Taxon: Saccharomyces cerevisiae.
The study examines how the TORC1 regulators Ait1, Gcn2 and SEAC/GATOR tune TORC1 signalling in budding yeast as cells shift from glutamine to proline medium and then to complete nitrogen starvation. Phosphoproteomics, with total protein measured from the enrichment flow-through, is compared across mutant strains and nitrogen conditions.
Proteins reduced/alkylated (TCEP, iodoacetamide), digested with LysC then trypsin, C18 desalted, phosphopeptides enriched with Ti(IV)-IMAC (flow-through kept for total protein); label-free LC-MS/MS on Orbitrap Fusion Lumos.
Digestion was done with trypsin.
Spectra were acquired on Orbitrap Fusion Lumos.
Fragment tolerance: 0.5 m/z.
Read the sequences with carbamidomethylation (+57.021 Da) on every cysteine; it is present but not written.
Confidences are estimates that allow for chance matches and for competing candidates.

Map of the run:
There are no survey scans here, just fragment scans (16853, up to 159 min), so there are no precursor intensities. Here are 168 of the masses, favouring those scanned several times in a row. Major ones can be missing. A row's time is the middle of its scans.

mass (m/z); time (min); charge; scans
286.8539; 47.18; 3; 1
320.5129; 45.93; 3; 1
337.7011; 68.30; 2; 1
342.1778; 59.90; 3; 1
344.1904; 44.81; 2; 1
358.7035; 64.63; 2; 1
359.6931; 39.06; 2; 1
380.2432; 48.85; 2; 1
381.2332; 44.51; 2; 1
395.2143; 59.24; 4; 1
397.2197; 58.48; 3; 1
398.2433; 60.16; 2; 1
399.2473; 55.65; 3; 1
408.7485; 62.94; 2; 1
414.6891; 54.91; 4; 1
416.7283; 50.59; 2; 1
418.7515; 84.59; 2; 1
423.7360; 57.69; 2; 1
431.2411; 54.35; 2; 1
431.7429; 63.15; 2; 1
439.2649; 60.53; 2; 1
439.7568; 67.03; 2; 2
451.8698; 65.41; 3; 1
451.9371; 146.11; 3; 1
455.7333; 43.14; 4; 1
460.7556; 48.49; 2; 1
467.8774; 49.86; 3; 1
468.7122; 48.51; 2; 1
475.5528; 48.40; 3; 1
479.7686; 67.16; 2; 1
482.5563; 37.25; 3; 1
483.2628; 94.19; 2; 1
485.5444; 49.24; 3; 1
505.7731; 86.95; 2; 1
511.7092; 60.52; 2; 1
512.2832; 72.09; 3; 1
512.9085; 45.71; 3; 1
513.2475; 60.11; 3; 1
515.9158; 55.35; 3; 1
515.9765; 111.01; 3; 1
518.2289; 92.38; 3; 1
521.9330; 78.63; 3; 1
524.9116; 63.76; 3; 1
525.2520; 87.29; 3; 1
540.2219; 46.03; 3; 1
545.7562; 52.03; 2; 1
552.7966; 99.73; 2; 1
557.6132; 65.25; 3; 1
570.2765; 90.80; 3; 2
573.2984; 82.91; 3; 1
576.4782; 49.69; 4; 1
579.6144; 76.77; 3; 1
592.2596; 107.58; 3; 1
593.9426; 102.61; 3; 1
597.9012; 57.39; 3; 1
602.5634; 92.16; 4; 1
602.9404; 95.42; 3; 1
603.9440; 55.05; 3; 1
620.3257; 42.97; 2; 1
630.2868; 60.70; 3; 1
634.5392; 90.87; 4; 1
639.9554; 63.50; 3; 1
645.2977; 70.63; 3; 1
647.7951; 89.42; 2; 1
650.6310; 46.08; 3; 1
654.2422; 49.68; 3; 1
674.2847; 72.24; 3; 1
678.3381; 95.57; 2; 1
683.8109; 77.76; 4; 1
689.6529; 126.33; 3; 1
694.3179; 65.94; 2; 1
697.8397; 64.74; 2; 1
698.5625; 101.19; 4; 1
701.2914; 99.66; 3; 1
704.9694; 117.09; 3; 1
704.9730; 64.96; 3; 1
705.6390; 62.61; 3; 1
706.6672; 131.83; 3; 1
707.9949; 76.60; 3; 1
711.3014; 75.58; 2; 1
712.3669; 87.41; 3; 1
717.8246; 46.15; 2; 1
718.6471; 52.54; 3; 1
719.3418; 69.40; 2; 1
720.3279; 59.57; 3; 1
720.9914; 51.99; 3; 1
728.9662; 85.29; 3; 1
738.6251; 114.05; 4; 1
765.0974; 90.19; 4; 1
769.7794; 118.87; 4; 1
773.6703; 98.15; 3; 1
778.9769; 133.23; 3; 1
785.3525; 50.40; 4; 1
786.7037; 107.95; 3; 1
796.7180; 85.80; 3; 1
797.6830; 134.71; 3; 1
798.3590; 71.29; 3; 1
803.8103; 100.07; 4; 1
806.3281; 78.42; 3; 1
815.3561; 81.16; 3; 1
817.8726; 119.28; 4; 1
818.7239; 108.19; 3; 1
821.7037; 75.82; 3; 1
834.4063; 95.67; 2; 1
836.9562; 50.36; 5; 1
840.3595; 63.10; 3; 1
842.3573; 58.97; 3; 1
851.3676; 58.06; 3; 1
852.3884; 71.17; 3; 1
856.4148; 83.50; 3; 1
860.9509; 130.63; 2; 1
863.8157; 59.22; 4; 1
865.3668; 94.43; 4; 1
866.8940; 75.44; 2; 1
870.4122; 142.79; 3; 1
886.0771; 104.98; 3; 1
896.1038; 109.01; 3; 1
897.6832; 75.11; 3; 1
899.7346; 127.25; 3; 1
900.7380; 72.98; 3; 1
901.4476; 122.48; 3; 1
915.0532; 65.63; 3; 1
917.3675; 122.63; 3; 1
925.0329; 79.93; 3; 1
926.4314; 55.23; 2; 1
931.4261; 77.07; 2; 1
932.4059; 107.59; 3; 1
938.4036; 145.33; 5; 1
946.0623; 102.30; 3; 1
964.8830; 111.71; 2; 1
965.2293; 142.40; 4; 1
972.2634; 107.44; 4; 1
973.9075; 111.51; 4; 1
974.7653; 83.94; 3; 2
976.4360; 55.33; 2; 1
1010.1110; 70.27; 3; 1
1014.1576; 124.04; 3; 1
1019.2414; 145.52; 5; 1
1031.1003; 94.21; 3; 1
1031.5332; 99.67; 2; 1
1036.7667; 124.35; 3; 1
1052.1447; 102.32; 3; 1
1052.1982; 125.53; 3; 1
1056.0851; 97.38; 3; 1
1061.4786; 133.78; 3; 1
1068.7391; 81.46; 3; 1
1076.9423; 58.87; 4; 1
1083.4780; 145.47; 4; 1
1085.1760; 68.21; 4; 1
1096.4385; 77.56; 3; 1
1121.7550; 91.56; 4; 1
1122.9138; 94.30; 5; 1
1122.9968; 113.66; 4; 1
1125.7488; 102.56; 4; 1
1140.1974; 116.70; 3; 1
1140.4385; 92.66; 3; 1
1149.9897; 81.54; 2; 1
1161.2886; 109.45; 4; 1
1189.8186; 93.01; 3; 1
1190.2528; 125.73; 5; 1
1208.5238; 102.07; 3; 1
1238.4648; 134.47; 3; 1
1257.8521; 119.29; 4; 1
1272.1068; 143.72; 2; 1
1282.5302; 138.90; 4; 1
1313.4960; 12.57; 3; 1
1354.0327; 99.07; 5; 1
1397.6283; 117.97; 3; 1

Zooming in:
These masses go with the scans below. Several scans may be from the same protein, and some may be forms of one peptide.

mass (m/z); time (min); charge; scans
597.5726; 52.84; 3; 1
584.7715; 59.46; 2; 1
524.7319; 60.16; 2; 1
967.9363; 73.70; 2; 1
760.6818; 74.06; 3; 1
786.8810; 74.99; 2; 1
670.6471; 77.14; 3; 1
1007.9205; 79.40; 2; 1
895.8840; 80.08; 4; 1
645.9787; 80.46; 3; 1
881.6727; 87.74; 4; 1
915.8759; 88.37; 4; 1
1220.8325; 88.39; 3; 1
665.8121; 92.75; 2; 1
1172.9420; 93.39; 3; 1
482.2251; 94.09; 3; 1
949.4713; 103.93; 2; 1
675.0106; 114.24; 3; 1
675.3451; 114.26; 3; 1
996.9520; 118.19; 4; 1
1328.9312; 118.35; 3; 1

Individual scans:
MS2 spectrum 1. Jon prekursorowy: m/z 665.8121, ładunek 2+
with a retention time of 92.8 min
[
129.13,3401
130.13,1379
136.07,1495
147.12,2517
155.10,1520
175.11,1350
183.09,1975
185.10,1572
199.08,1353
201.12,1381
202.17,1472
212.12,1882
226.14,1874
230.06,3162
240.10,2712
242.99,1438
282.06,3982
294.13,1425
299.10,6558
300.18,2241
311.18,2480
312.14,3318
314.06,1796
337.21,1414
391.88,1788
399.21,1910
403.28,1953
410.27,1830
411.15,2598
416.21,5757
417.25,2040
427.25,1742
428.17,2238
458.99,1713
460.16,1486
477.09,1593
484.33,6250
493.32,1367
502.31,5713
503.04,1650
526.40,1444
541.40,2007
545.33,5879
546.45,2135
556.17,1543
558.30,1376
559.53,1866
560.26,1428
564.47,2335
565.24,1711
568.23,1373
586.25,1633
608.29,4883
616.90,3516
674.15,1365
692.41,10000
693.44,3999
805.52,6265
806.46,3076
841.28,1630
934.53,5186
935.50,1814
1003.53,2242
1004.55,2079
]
Matched peaks:
147.12	y1 +K
416.21	y3 +LR
545.33	y4 +E
692.41	y5 +F
805.52	y6 +L
403.28	y6++
934.53	y7 +E
230.06	b2 +ND
129.13	y1-H2O
1003.53	y8-H3PO4
502.31	y8-H3PO4++
212.12	b2-H2O
299.10	b3-H3PO4
428.17	b4-H3PO4
202.17	a2
616.90	prec-H3PO4++
417.25	y3 13C
546.45	y4 13C
693.44	y5 13C
806.46	y6 13C
935.50	y7 13C
Top candidate: NDS(+79.97)ELFELRK
Conf.: 99%
Source protein: Flavin carrier protein 2 (FLC2, P39719)

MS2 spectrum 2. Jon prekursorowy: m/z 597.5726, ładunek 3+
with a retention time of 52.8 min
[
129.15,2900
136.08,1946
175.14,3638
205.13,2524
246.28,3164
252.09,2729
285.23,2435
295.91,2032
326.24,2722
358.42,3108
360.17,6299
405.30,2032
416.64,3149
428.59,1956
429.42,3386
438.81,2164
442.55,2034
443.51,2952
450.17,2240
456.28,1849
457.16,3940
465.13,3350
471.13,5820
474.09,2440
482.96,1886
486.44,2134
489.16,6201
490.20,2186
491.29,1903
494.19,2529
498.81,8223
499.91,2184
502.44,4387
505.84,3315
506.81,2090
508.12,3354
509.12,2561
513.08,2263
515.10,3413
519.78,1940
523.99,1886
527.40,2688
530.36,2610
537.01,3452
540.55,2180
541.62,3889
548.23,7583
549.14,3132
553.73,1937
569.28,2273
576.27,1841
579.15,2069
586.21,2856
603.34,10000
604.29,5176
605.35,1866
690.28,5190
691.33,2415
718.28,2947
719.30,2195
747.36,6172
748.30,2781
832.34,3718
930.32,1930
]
Matched peaks:
175.14	y1 +R
246.28	y2 +A
360.17	y3 +N
489.16	y4 +E
603.34	y5 +N
690.28	y6 +S
747.36	y7 +G
930.32	b7
457.16	b4-H3PO4
718.28	b6-H3PO4
832.34	b7-H3PO4
416.64	b7-H3PO4++
502.44	b9-H3PO4++
136.08	immonium Y
490.20	y4 13C
604.29	y5 13C
691.33	y6 13C
748.30	y7 13C
Top candidate: S(+79.97)YSHFNNNGSNENAR
Conf.: 60%
Alternatives: SYS(+79.97)HFNNNGSNENAR - 40%
Localization is not certain.
Source protein: Flavin carrier protein 2 (FLC2, P39719)

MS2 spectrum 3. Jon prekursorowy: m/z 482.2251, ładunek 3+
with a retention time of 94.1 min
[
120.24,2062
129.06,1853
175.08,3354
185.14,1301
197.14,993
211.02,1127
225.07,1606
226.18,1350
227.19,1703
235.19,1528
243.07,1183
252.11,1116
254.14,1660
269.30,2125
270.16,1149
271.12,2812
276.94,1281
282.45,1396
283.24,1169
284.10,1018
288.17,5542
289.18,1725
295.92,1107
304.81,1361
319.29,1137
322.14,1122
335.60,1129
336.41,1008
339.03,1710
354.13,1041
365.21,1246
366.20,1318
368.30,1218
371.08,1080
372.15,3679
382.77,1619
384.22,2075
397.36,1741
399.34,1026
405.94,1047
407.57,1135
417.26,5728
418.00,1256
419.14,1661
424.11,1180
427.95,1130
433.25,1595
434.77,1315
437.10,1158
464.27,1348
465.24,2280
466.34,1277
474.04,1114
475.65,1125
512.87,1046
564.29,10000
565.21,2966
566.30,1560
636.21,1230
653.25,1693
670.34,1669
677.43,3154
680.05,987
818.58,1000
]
Matched peaks:
175.08	y1 +R
288.17	y2 +L
417.26	y3 +E
564.29	y4 +F
677.43	y5 +L
243.07	b2 +NK
225.07	b2-H2O
335.60	b6-H3PO4++
271.12	y2-NH3 or b5-H3PO4++
565.21	y4 13C
Top candidate: NKNDS(+79.97)ELFELR
Conf.: 99%
Source protein: Flavin carrier protein 2 (FLC2, P39719)

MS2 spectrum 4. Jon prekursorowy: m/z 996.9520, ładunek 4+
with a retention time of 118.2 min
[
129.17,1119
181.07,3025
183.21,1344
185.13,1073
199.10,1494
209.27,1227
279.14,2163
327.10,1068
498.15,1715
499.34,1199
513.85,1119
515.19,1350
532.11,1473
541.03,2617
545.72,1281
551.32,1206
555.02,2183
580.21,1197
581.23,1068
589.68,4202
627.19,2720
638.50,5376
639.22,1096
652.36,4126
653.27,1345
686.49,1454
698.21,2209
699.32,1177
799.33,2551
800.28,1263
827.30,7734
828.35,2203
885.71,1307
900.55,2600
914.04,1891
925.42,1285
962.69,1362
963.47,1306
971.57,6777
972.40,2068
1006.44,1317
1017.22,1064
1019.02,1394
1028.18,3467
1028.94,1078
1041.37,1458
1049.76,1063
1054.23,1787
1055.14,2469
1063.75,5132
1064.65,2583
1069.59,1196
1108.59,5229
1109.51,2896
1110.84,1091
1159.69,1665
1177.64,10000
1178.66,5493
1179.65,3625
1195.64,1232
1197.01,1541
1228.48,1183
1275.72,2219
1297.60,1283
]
Matched peaks:
551.32	y4
652.36	y5 +T
799.33	y6 +F
900.55	y7 +T
1275.72	y10 +PT(+79.97)P
638.50	y10++
181.07	b3++ +SSW
498.15	b4 +H
627.19	b5 +E
698.21	b6 +A
827.30	b7 +E
914.04	b16++
971.57	b17++ +D
1028.18	b18++ +L
1063.75	b19++ +A
1228.48	b33+++
1177.64	y10-H3PO4
1019.02	b18-H2O++
589.68	y9++ or y10-H3PO4++
653.27	y5 13C
699.32	b6 13C
800.28	y6 13C
828.35	b7 13C
Top candidate: SSWHEAEPNKDEEEGTDLAIEDGAVPT(+79.97)PTFTTFQR
Conf.: 98%
Source protein: Down-regulator of invasive growth 1 (DIG1, Q03063)

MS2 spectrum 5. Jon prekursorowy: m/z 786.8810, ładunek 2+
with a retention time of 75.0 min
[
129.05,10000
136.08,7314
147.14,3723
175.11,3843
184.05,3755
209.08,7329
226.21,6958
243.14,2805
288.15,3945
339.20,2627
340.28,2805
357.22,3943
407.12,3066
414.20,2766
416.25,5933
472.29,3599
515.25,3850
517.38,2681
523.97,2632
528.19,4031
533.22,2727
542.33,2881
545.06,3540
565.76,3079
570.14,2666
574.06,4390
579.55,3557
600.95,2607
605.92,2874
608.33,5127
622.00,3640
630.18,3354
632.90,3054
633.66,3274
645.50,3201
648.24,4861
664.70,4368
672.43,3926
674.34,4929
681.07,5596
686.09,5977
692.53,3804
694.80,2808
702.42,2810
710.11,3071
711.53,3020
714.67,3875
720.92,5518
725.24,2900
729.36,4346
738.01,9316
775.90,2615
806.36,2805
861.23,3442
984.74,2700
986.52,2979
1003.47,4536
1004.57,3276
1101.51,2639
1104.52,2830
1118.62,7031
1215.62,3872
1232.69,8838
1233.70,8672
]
Against scan 3, the neutral mass is about 128.09 Da heavier. The peaks in common include scan 3's b2. Shifted by that mass: that scan's y2 to 416.25 (y3 here), y4 to 692.53 (y5 here).
Matched peaks:
147.14	y1 +K
416.25	y3 +LR
692.53	y5 +FE
1101.51	y8 +S(+79.97)EL
243.14	b2 +NK
357.22	b3 +N
472.29	b4 +D
129.05	y1-H2O
1003.47	y8-H3PO4
542.33	y8-H2O++
1118.62	y9-H3PO4
1232.69	y10-H3PO4
226.21	b2-NH3
339.20	b3-H2O
340.28	b3-NH3
738.01	prec-H3PO4++
1004.57	y8-H3PO4 13C
Top candidate: NKNDS(+79.97)ELFELRK
Conf.: 99%
Source protein: Flavin carrier protein 2 (FLC2, P39719)

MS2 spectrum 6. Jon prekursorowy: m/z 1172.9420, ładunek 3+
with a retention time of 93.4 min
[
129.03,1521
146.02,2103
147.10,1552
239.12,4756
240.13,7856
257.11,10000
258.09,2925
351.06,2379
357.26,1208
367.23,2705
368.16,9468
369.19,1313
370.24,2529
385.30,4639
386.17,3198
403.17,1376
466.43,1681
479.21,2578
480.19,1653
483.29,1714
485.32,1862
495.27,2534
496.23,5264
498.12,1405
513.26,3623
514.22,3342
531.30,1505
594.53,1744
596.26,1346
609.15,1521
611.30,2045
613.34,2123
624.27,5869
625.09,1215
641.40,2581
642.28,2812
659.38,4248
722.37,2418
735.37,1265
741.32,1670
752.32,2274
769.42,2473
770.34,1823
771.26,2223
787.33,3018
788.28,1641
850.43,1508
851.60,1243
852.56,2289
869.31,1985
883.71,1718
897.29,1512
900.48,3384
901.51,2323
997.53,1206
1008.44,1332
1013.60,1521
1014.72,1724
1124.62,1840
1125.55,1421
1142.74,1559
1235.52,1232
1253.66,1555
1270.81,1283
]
Matched peaks:
403.17	y3 +QQK
531.30	y4 +Q
659.38	y5 +Q
787.33	y6 +Q
900.48	y7 +L
1013.60	y8 +L
357.26	b3 +VEQ
485.32	b4 +Q
613.34	b5 +Q
741.32	b6 +Q
869.31	b7 +Q
997.53	b8 +Q
1253.66	b10 +QQ
883.71	b14++
257.11	y2-H2O
385.30	y3-H2O
513.26	y4-H2O
641.40	y5-H2O
642.28	y5-NH3
769.42	y6-H2O
596.26	b5-NH3
1235.52	b10-H2O
1124.62	b18++ or y9-NH3
788.28	y6 13C
901.51	y7 13C
Top candidate: VEQQQQQQQQQQQQQLLQQQLLQQQQQK
Conf.: 99%
Source protein: Transcriptional repressor OPI1 (OPI1, P21957)

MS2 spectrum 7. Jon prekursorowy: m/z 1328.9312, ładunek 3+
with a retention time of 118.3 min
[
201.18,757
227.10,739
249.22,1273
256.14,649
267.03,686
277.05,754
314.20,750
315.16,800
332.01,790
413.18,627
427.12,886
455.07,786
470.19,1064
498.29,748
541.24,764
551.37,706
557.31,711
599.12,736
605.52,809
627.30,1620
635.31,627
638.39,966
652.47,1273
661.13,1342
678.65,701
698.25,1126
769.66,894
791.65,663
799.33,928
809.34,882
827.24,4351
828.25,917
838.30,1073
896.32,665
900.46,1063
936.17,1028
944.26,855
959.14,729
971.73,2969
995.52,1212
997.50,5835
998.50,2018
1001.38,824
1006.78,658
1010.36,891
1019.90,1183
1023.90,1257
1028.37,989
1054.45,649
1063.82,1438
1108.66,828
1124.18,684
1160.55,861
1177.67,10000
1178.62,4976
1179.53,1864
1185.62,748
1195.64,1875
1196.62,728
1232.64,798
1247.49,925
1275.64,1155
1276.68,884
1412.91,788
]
The same neutral mass as scan 4, in a different charge state and at about the same time. The peaks in common include that scan's b18++, b19++, y4, y5, y6, y7, y10 and y10++.
Matched peaks:
551.37	y4
652.47	y5 +T
799.33	y6 +F
900.46	y7 +T
997.50	y8 +P
1275.64	y10 +PT(+79.97)
638.39	y10++
498.29	b4
627.30	b5 +E
314.20	b5++
698.25	b6 +A
827.24	b7 +E
971.73	b17++
1028.37	b18++ +L
1063.82	b19++ +A
635.31	y5-NH3
1160.55	y9-H2O
1177.67	y10-H3PO4
1054.45	b19-H2O++
470.19	a4
1010.36	a9
809.34	b7-H2O or y14++
828.25	b7 13C
998.50	y8 13C
Top candidate: SSWHEAEPNKDEEEGTDLAIEDGAVPT(+79.97)PTFTTFQR
Conf.: 85%
Alternatives: something else - 15%
Source protein: Down-regulator of invasive growth 1 (DIG1, Q03063)

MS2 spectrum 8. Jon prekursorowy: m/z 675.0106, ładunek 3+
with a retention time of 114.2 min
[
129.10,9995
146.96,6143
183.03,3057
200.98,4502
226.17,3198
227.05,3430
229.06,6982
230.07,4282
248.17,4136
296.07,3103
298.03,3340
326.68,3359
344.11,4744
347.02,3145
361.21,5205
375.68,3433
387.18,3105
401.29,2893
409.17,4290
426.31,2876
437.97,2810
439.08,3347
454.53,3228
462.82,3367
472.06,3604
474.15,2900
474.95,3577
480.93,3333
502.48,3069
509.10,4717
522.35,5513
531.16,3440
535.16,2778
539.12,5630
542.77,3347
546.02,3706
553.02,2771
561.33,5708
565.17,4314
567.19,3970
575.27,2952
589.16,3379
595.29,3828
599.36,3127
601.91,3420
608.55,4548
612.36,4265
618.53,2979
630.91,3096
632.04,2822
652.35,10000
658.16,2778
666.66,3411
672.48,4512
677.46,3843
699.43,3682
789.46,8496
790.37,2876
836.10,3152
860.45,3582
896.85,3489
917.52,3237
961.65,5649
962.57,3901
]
Matched peaks:
146.96	y1 +K
248.17	y2 +T
361.21	y3 +L
474.15	y4 +L
561.33	y5 +S
789.46	y7 +LD
860.45	y8 +A
229.06	b2 +LD
344.11	b3 +D
129.10	y1-H2O
375.68	b6++ or b7-H3PO4++
790.37	y7 13C
Top candidate: LDDKPT(+79.97)PSQTALDSLLTK
Conf.: 90%
Alternatives: LDDKPTPS(+79.97)QTALDSLLTK - 5%
Localization is not certain.
Source protein: Glycolytic genes transcriptional activator GCR1 (GCR1, P07261)

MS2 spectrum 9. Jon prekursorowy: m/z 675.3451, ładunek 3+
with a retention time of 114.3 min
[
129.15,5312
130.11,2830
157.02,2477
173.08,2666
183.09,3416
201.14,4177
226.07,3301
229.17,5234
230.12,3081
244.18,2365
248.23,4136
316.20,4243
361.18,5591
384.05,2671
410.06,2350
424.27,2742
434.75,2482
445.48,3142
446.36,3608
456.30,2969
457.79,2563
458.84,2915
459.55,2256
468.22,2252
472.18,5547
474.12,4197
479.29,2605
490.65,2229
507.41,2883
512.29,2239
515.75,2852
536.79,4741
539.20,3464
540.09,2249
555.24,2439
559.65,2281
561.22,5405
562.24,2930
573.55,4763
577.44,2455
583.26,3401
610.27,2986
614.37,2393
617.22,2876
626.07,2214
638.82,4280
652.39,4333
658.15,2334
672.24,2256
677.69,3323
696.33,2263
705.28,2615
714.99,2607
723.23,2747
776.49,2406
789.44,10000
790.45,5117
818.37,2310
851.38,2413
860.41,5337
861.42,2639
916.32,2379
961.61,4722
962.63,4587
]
Matched peaks:
248.23	y2 +TK
361.18	y3 +L
474.12	y4 +L
561.22	y5 +S
789.44	y7 +LD
860.41	y8 +A
961.61	y9 +T
776.49	y14++
229.17	b2 +LD
472.18	b4 +DK
424.27	b7++ +PT(+79.97)P
456.30	y4-H2O
916.32	b8-H2O
201.14	a2
316.20	a3
790.45	y7 13C
861.42	y8 13C
Top candidate: LDDKPT(+79.97)PSQTALDSLLTK with an M+1 precursor
Conf.: 80%
Alternatives: LDDKPTPS(+79.97)QTALDSLLTK with an M+1 precursor - 15%
Localization is not certain.
Source protein: Glycolytic genes transcriptional activator GCR1 (GCR1, P07261)

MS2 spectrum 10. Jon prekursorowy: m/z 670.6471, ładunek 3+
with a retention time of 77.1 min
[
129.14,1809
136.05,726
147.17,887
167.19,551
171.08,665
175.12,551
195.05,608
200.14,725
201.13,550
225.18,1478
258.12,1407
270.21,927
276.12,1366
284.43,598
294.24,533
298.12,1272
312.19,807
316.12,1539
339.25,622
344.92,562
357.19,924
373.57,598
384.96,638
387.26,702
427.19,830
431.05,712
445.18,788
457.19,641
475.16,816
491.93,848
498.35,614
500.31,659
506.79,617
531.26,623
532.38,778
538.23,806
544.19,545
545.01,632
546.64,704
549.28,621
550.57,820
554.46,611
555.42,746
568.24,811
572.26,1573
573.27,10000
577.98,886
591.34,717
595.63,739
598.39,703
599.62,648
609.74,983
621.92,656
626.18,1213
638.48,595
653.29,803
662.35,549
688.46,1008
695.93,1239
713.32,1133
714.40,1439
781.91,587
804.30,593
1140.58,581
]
Matched peaks:
147.17	y1 +K
688.46	y6
344.92	y6++
1140.58	y10
225.18	b2 +SH
312.19	b3 +S
129.14	y1-H2O
573.27	y5-H2O
695.93	y13-H3PO4++
294.24	b3-H2O
Top candidate: SHSPISNFGDLS(+79.97)PSSNRK
Conf.: 80%
Alternatives: SHSPIS(+79.97)NFGDLSPSSNRK - 5%
Localization is not certain.
Source protein: Halotolerance protein 9 (HAL9, Q12180)

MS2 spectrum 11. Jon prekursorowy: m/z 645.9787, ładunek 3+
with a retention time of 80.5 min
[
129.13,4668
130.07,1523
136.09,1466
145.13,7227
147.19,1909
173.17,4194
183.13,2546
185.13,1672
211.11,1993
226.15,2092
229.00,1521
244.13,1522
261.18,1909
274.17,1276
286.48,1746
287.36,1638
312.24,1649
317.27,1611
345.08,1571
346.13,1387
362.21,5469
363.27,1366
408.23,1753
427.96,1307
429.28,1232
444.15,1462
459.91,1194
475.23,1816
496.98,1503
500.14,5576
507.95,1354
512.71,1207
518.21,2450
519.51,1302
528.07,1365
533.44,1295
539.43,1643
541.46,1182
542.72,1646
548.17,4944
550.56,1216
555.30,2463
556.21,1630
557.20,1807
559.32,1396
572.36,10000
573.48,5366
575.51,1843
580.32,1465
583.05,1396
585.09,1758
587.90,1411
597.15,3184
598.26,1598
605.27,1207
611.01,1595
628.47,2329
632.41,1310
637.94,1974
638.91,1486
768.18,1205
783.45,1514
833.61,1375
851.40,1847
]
Matched peaks:
147.19	y1 +K
261.18	y2 +N
362.21	y3 +T
572.36	y5 +PI
539.43	y9++
173.17	b2 +TA
129.13	y1-H2O
244.13	y2-NH3
555.30	y5-NH3
833.61	y15-H3PO4++
145.13	a2
475.23	y4 or y8++
363.27	y3 13C
Top candidate: TANNDDDIKS(+79.97)PIPITNK
Conf.: 99%
Source protein: Proteasome activator BLM10 (BLM10, P43583)

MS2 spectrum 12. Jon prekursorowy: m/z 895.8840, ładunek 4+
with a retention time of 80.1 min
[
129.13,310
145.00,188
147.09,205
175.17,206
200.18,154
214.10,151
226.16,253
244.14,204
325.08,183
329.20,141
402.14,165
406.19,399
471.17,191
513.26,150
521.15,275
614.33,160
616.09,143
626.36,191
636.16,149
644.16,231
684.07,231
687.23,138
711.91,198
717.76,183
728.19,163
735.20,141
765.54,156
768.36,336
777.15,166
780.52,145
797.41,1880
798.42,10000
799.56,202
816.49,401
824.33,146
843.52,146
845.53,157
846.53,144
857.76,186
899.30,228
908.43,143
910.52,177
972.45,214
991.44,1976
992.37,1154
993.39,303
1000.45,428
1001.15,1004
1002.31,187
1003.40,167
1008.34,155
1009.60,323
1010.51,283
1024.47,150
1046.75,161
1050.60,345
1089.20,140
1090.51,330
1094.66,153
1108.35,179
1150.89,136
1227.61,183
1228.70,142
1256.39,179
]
Matched peaks:
147.09	y1 +K
406.19	y4 +SGD
521.15	y5 +D
991.44	y9
1090.51	y10 +V
1000.45	y18++
129.13	y1-H2O
244.14	y2-H2O
644.16	b7-NH3
972.45	b10-H3PO4
899.30	b19-H3PO4++
798.42	b24-H3PO4+++
992.37	y9 13C
Top candidate: GSSDSNIKNS(+79.97)PGGNSVGQESELEHVPEEDDSGDK
Conf.: 65%
Alternatives: GSSDSNIKNSPGGNS(+79.97)VGQESELEHVPEEDDSGDK - 10%; GSSDS(+79.97)NIKNSPGGNSVGQESELEHVPEEDDSGDK - 5%; GSS(+79.97)DSNIKNSPGGNSVGQESELEHVPEEDDSGDK - 5%; something else - 15%
Localization is not certain.
Source protein: Down-regulator of invasive growth 1 (DIG1, Q03063)

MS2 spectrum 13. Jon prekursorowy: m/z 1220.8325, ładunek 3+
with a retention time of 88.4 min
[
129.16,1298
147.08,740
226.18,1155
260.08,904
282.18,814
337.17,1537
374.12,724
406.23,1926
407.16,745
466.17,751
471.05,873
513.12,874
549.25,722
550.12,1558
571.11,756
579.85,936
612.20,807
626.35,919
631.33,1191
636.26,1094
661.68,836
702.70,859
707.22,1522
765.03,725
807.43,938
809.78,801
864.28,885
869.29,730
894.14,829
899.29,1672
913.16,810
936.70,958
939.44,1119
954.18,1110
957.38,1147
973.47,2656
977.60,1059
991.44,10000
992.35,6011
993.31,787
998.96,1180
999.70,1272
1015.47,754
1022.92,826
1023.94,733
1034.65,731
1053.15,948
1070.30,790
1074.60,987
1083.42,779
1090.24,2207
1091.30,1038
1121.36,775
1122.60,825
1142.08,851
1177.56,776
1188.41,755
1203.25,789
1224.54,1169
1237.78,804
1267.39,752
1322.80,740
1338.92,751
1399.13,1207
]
Matched peaks:
147.08	y1 +K
406.23	y4 +SGD
636.26	y6 +DD
991.44	y9 +PEE
1090.24	y19++
869.29	b8
1070.30	b10 +NS
1224.54	b12 +PG
129.16	y1-H2O
939.44	b19-H2O++
1022.92	b20-H2O++
407.16	y4 13C
992.35	y9 13C
Top candidate: GSSDS(+79.97)NIKNSPGGNSVGQES(+79.97)ELEHVPEEDDSGDK
Conf.: 10%
Alternatives: GSS(+79.97)DSNIKNSPGGNSVGQES(+79.97)ELEHVPEEDDSGDK - 10%; GSSDSNIKNS(+79.97)PGGNSVGQES(+79.97)ELEHVPEEDDSGDK - 10%; GS(+79.97)SDSNIKNSPGGNSVGQES(+79.97)ELEHVPEEDDSGDK - 10%; something else - 60%
Localization is not certain.
Source protein: Down-regulator of invasive growth 1 (DIG1, Q03063), if the peptide is right

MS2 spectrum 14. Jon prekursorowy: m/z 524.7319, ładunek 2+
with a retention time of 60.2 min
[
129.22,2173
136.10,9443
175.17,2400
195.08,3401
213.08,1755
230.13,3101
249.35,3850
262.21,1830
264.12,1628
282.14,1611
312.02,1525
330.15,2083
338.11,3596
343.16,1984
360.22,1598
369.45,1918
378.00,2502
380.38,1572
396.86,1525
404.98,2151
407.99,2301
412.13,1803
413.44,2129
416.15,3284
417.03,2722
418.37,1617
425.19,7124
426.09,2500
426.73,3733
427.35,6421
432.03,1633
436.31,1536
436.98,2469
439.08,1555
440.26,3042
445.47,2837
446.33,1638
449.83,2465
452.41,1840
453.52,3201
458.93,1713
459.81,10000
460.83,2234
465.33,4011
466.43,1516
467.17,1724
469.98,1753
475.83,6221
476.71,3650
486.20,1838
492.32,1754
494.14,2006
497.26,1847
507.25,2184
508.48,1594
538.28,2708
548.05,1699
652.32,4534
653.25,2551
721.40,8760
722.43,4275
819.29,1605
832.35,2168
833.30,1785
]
Matched peaks:
175.17	y1 +R
338.11	y2 +Y
425.19	y3 +S
538.28	y4 +L
652.32	y5 +N
819.29	y6 +S(+79.97)
230.13	b2 +TQ
721.40	y6-H3PO4
213.08	b2-NH3
494.14	b4-NH3
475.83	prec-H3PO4++
136.10	immonium Y
426.09	y3 13C
653.25	y5 13C
722.43	y6-H3PO4 13C
Top candidate: TQS(+79.97)NLSYR
Conf.: 85%
Alternatives: something else - 15%
Source protein: Proteasome activator BLM10 (BLM10, P43583)

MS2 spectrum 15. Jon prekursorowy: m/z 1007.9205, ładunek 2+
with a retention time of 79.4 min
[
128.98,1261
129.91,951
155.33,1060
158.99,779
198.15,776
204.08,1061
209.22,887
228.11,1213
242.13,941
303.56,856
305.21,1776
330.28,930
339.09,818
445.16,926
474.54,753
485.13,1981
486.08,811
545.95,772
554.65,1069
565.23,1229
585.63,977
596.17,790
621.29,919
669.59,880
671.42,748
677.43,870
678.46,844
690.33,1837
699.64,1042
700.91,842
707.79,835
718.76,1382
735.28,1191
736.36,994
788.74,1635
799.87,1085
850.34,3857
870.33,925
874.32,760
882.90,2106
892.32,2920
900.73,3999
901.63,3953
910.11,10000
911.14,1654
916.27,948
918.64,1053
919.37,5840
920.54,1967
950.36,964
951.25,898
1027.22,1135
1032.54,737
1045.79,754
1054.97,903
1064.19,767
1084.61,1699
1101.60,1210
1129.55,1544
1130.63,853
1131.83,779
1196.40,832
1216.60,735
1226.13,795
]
Matched peaks:
204.08	y2 +GK
305.21	y3 +T
485.13	b4
735.28	b6 +SY
850.34	b7 +D
445.16	y5-H3PO4
690.33	y8-H3PO4
919.37	b8-H3PO4
1129.55	b10-H3PO4
565.23	b10-H3PO4++
1216.60	b11-H3PO4
228.11	a2
128.98	a1 or y1-H2O
486.08	b4 13C
920.54	b8-H3PO4 13C
1130.63	b10-H3PO4 13C
Top candidate: RVNDSYDS(+79.97)PLSGTAS(+79.97)TGK
Conf.: 50%
Alternatives: RVNDSYDS(+79.97)PLS(+79.97)GTASTGK - 25%; RVNDSYDS(+79.97)PLSGT(+79.97)ASTGK - 20%
Localization is not certain.
Source protein: Down-regulator of invasive growth 1 (DIG1, Q03063)

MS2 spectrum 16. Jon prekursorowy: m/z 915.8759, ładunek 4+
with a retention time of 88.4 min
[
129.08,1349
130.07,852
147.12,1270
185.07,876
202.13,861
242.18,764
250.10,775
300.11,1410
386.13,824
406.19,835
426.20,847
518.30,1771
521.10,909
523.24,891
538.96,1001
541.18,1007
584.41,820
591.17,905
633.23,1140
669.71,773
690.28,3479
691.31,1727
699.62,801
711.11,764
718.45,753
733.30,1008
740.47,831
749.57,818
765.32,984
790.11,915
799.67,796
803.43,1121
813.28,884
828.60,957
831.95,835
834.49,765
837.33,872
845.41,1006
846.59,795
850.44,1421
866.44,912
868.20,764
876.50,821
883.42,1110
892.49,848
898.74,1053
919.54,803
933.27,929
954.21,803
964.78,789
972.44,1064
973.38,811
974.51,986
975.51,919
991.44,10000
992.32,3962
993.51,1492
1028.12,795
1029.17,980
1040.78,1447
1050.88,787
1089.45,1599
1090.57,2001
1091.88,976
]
Matched peaks:
147.12	y1 +K
406.19	y4 +SGD
521.10	y5 +D
765.32	y7 +ED
991.44	y9 +PE
1090.57	y10 +V
813.28	y22+++
584.41	b11++
129.08	y1-H2O
834.49	y15-H3PO4++
972.44	b10-H3PO4
973.38	b10-H3PO4 13C
992.32	y9 13C
Top candidate: GSSDSNIKNS(+79.97)PGGNSVGQES(+79.97)ELEHVPEEDDSGDK
Conf.: 45%
Alternatives: GSSDS(+79.97)NIKNSPGGNSVGQES(+79.97)ELEHVPEEDDSGDK - 15%; GSS(+79.97)DSNIKNSPGGNSVGQES(+79.97)ELEHVPEEDDSGDK - 15%; GS(+79.97)SDSNIKNSPGGNSVGQES(+79.97)ELEHVPEEDDSGDK - 10%; something else - 15%
Localization is not certain.
Source protein: Down-regulator of invasive growth 1 (DIG1, Q03063)

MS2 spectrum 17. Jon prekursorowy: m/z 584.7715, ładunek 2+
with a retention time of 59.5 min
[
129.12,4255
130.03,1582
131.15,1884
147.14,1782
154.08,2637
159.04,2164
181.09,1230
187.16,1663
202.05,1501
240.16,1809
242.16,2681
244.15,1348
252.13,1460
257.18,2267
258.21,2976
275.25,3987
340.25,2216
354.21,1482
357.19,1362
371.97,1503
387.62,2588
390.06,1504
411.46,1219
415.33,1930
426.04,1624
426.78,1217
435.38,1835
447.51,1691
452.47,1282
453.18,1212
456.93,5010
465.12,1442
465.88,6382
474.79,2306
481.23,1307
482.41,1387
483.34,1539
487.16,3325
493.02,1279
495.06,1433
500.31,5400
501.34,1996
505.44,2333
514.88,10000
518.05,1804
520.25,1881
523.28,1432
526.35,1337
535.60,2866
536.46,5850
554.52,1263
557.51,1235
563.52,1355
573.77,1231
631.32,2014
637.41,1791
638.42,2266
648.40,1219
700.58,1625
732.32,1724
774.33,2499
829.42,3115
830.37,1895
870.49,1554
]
Matched peaks:
147.14	y1 +K
275.25	y2 +Q
390.06	y3 +D
631.32	y5 +LQ
732.32	y6 +T
829.42	y7 +P
415.33	y7++
159.04	b2 +SA
129.12	y1-H2O
257.18	y2-H2O
456.93	y8-H3PO4++
242.16	b3-H3PO4
520.25	b5-H2O
131.15	a2
830.37	y7 13C
Top candidate: SAT(+79.97)PTLQDQK
Conf.: 98%
Source protein: Proteasome activator BLM10 (BLM10, P43583)

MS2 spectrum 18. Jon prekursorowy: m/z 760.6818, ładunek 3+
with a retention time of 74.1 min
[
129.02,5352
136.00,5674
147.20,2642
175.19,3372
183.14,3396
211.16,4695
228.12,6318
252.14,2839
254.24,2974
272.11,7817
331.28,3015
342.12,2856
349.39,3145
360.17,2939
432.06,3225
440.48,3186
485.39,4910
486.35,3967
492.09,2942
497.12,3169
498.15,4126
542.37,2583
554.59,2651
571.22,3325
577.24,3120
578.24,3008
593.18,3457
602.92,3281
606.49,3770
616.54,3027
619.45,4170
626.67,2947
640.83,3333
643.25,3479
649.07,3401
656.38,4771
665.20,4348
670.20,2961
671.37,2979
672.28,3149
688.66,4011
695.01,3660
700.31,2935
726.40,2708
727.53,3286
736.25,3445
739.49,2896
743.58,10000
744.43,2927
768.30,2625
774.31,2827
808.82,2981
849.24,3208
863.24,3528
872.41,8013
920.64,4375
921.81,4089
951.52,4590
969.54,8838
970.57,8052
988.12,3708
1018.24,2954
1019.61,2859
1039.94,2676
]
Matched peaks:
175.19	y1 +R
272.11	y2 +P
656.38	y6
872.41	y8 +ES
969.54	y9 +P
228.12	b2 +IN
342.12	b3 +N
670.20	b18+++
726.40	y7-NH3
542.37	b10-H3PO4++
727.53	prec-H3PO4+++
Top candidate: INNPHEGHDS(+79.97)EPESSALIPR with an M+1 precursor
Conf.: 99%
Source protein: Pre-mRNA-processing ATP-dependent RNA helicase PRP5 (PRP5, A6ZLH6)

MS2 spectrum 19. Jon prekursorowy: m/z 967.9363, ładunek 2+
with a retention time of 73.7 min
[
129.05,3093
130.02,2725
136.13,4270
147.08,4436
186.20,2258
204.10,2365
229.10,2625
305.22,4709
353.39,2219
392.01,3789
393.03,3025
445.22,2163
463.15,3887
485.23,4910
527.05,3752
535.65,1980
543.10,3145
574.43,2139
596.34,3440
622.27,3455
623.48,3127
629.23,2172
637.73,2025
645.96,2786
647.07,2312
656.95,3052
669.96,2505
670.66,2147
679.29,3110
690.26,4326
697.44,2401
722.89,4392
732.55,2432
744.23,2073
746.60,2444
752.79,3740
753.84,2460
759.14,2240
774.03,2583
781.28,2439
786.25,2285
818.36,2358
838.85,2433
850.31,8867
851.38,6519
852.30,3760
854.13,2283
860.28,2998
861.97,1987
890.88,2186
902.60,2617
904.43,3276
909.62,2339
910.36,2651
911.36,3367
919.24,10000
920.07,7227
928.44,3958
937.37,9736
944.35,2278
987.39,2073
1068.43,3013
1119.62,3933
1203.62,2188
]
Matched peaks:
147.08	y1 +K
204.10	y2 +G
305.22	y3 +T
463.15	y5 +AS
485.23	b4
850.31	b7 +SYD
937.37	b8 +S
574.43	b10++ +PL
445.22	y5-H2O
690.26	y8-H3PO4
987.39	y11-H3PO4
129.05	a1
919.24	prec-H3PO4++
136.13	immonium Y
Top candidate: RVNDSYDSPLSGT(+79.97)ASTGK
Conf.: 60%
Alternatives: RVNDSYDSPLS(+79.97)GTASTGK - 35%
Localization is not certain.
Source protein: Down-regulator of invasive growth 1 (DIG1, Q03063)

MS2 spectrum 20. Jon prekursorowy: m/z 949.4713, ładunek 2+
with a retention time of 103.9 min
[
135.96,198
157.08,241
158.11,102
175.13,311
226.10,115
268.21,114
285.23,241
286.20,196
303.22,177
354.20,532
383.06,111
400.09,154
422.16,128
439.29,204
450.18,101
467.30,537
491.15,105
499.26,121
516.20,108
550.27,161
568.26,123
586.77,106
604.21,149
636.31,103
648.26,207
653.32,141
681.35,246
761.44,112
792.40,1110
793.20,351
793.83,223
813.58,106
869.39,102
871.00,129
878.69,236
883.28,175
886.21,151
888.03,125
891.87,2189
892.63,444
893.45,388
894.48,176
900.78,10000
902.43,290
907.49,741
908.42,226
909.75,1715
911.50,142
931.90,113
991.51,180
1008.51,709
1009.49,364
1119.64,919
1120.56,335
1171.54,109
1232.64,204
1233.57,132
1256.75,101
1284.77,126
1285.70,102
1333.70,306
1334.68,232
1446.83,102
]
Matched peaks:
175.13	y1 +R
303.22	y2 +Q
792.40	y6
907.49	y7 +D
1119.64	y9 +PD
1232.64	y10 +L
1333.70	y11 +T
991.51	b8
157.08	y1-H2O
354.20	b3-H3PO4
467.30	b4-H3PO4
568.26	b5-H3PO4
648.26	b5-H2O
681.35	b6-H3PO4
1008.51	b9-H3PO4
1171.54	b10-H3PO4
1284.77	b11-H3PO4
900.78	prec-H3PO4++
908.42	y7 13C
1009.49	b9-H3PO4 13C
1120.56	y9 13C
1233.57	y10 13C
1285.70	b11-H3PO4 13C
1334.68	y11 13C
Top candidate: RQS(+79.97)ITLPDDYIVNQR
Conf.: 99%
Source protein: NAP1-binding protein 2 (NBP2, Q12163)

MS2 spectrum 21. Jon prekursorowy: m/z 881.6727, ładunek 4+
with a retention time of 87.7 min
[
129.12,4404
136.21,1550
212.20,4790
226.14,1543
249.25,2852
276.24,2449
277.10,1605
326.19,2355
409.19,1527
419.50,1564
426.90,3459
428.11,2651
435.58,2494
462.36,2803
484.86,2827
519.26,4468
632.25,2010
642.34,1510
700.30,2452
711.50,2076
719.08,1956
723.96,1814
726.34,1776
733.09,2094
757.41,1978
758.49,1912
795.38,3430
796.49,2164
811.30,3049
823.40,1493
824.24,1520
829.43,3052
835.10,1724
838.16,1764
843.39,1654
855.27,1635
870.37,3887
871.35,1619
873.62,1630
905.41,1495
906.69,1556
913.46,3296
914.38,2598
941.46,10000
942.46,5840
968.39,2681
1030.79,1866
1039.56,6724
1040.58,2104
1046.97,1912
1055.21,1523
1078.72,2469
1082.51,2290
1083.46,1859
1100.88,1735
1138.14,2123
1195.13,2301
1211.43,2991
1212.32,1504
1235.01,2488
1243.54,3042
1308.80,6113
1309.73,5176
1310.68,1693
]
Matched peaks:
462.36	y4
519.26	y5 +G
632.25	y6 +L
795.38	y7 +Y
1082.51	y10 +SSL
1211.43	y11 +E
719.08	y13++ +KP
1243.54	y23++
829.43	y23+++
326.19	b3 +AS(+79.97)S
855.27	b8
968.39	b9 +L
484.86	b9++
1039.56	b10 +A
129.12	y1-H2O
757.41	b8-H3PO4
870.37	b9-H3PO4
941.46	b10-H3PO4
905.41	b18-H2O++
811.30	b24-H3PO4+++
1308.80	y12 or b25++
136.21	immonium Y
796.49	y7 13C
871.35	b9-H3PO4 13C
942.46	b10-H3PO4 13C
1040.58	b10 13C
1083.46	y10 13C
1212.32	y11 13C
Top candidate: AS(+79.97)SASRTNLAPNNTSTSSLM(+15.99)KPESSLYLGNSNK
Conf.: 35%
Alternatives: ASS(+79.97)ASRTNLAPNNTSTSSLM(+15.99)KPESSLYLGNSNK - 35%; ASSAS(+79.97)RTNLAPNNTSTSSLM(+15.99)KPESSLYLGNSNK - 20%; ASSASRT(+79.97)NLAPNNTSTSSLM(+15.99)KPESSLYLGNSNK - 5%
Localization is not certain.
Source protein: Flavin carrier protein 2 (FLC2, P39719)

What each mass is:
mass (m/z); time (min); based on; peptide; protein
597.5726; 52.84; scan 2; S(+79.97)YSHFNNNGSNENAR (site uncertain); FLC2
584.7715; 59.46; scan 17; SAT(+79.97)PTLQDQK; BLM10
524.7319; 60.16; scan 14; TQS(+79.97)NLSYR; BLM10
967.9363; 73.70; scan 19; RVNDSYDSPLSGT(+79.97)ASTGK (site uncertain); DIG1
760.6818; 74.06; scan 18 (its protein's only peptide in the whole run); INNPHEGHDS(+79.97)EPESSALIPR with an M+1 precursor; PRP5 (rests on one peptide)
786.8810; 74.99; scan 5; NKNDS(+79.97)ELFELRK; FLC2
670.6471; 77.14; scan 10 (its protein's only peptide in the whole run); SHSPISNFGDLS(+79.97)PSSNRK (site uncertain); HAL9 (rests on one peptide)
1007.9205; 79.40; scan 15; RVNDSYDS(+79.97)PLSGTAS(+79.97)TGK (site uncertain); DIG1
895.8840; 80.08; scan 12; GSSDSNIKNS(+79.97)PGGNSVGQESELEHVPEEDDSGDK (site uncertain); DIG1
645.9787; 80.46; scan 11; TANNDDDIKS(+79.97)PIPITNK; BLM10
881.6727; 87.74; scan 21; AS(+79.97)SASRTNLAPNNTSTSSLM(+15.99)KPESSLYLGNSNK (site uncertain); FLC2
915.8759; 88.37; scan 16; GSSDSNIKNS(+79.97)PGGNSVGQES(+79.97)ELEHVPEEDDSGDK (site uncertain); DIG1
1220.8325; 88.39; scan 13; GSSDS(+79.97)NIKNSPGGNSVGQES(+79.97)ELEHVPEEDDSGDK (only a guess); DIG1, if the peptide is right
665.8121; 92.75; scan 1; NDS(+79.97)ELFELRK; FLC2
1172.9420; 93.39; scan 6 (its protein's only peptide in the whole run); VEQQQQQQQQQQQQQLLQQQLLQQQQQK; OPI1 (rests on one peptide)
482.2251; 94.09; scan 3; NKNDS(+79.97)ELFELR; FLC2
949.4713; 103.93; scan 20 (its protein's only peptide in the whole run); RQS(+79.97)ITLPDDYIVNQR; NBP2 (rests on one peptide)
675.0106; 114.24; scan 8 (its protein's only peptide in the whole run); LDDKPT(+79.97)PSQTALDSLLTK (site uncertain); GCR1 (rests on one peptide)
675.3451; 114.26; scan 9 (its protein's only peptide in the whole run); LDDKPT(+79.97)PSQTALDSLLTK with an M+1 precursor (site uncertain); GCR1 (rests on one peptide)
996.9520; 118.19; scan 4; SSWHEAEPNKDEEEGTDLAIEDGAVPT(+79.97)PTFTTFQR; DIG1
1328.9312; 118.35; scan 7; SSWHEAEPNKDEEEGTDLAIEDGAVPT(+79.97)PTFTTFQR; DIG1

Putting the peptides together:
- Scans 1, 2, 3, 5 and 21: 5 peptides of Flavin carrier protein 2 (FLC2, P39719). These scans cover residues 639-650 and 730-777 of its 783 residues.
- Scans 4, 7, 12, 15, 16 and 19: 3 peptides of Down-regulator of invasive growth 1 (DIG1, Q03063). These scans cover residues 36-69, 265-282 and 353-387 of its 452 residues. Scan 13 may belong here too.
- Scans 11, 14 and 17: 3 peptides of Proteasome activator BLM10 (BLM10, P43583). These scans cover residues 2-18, 62-71 and 1039-1046 of its 2143 residues.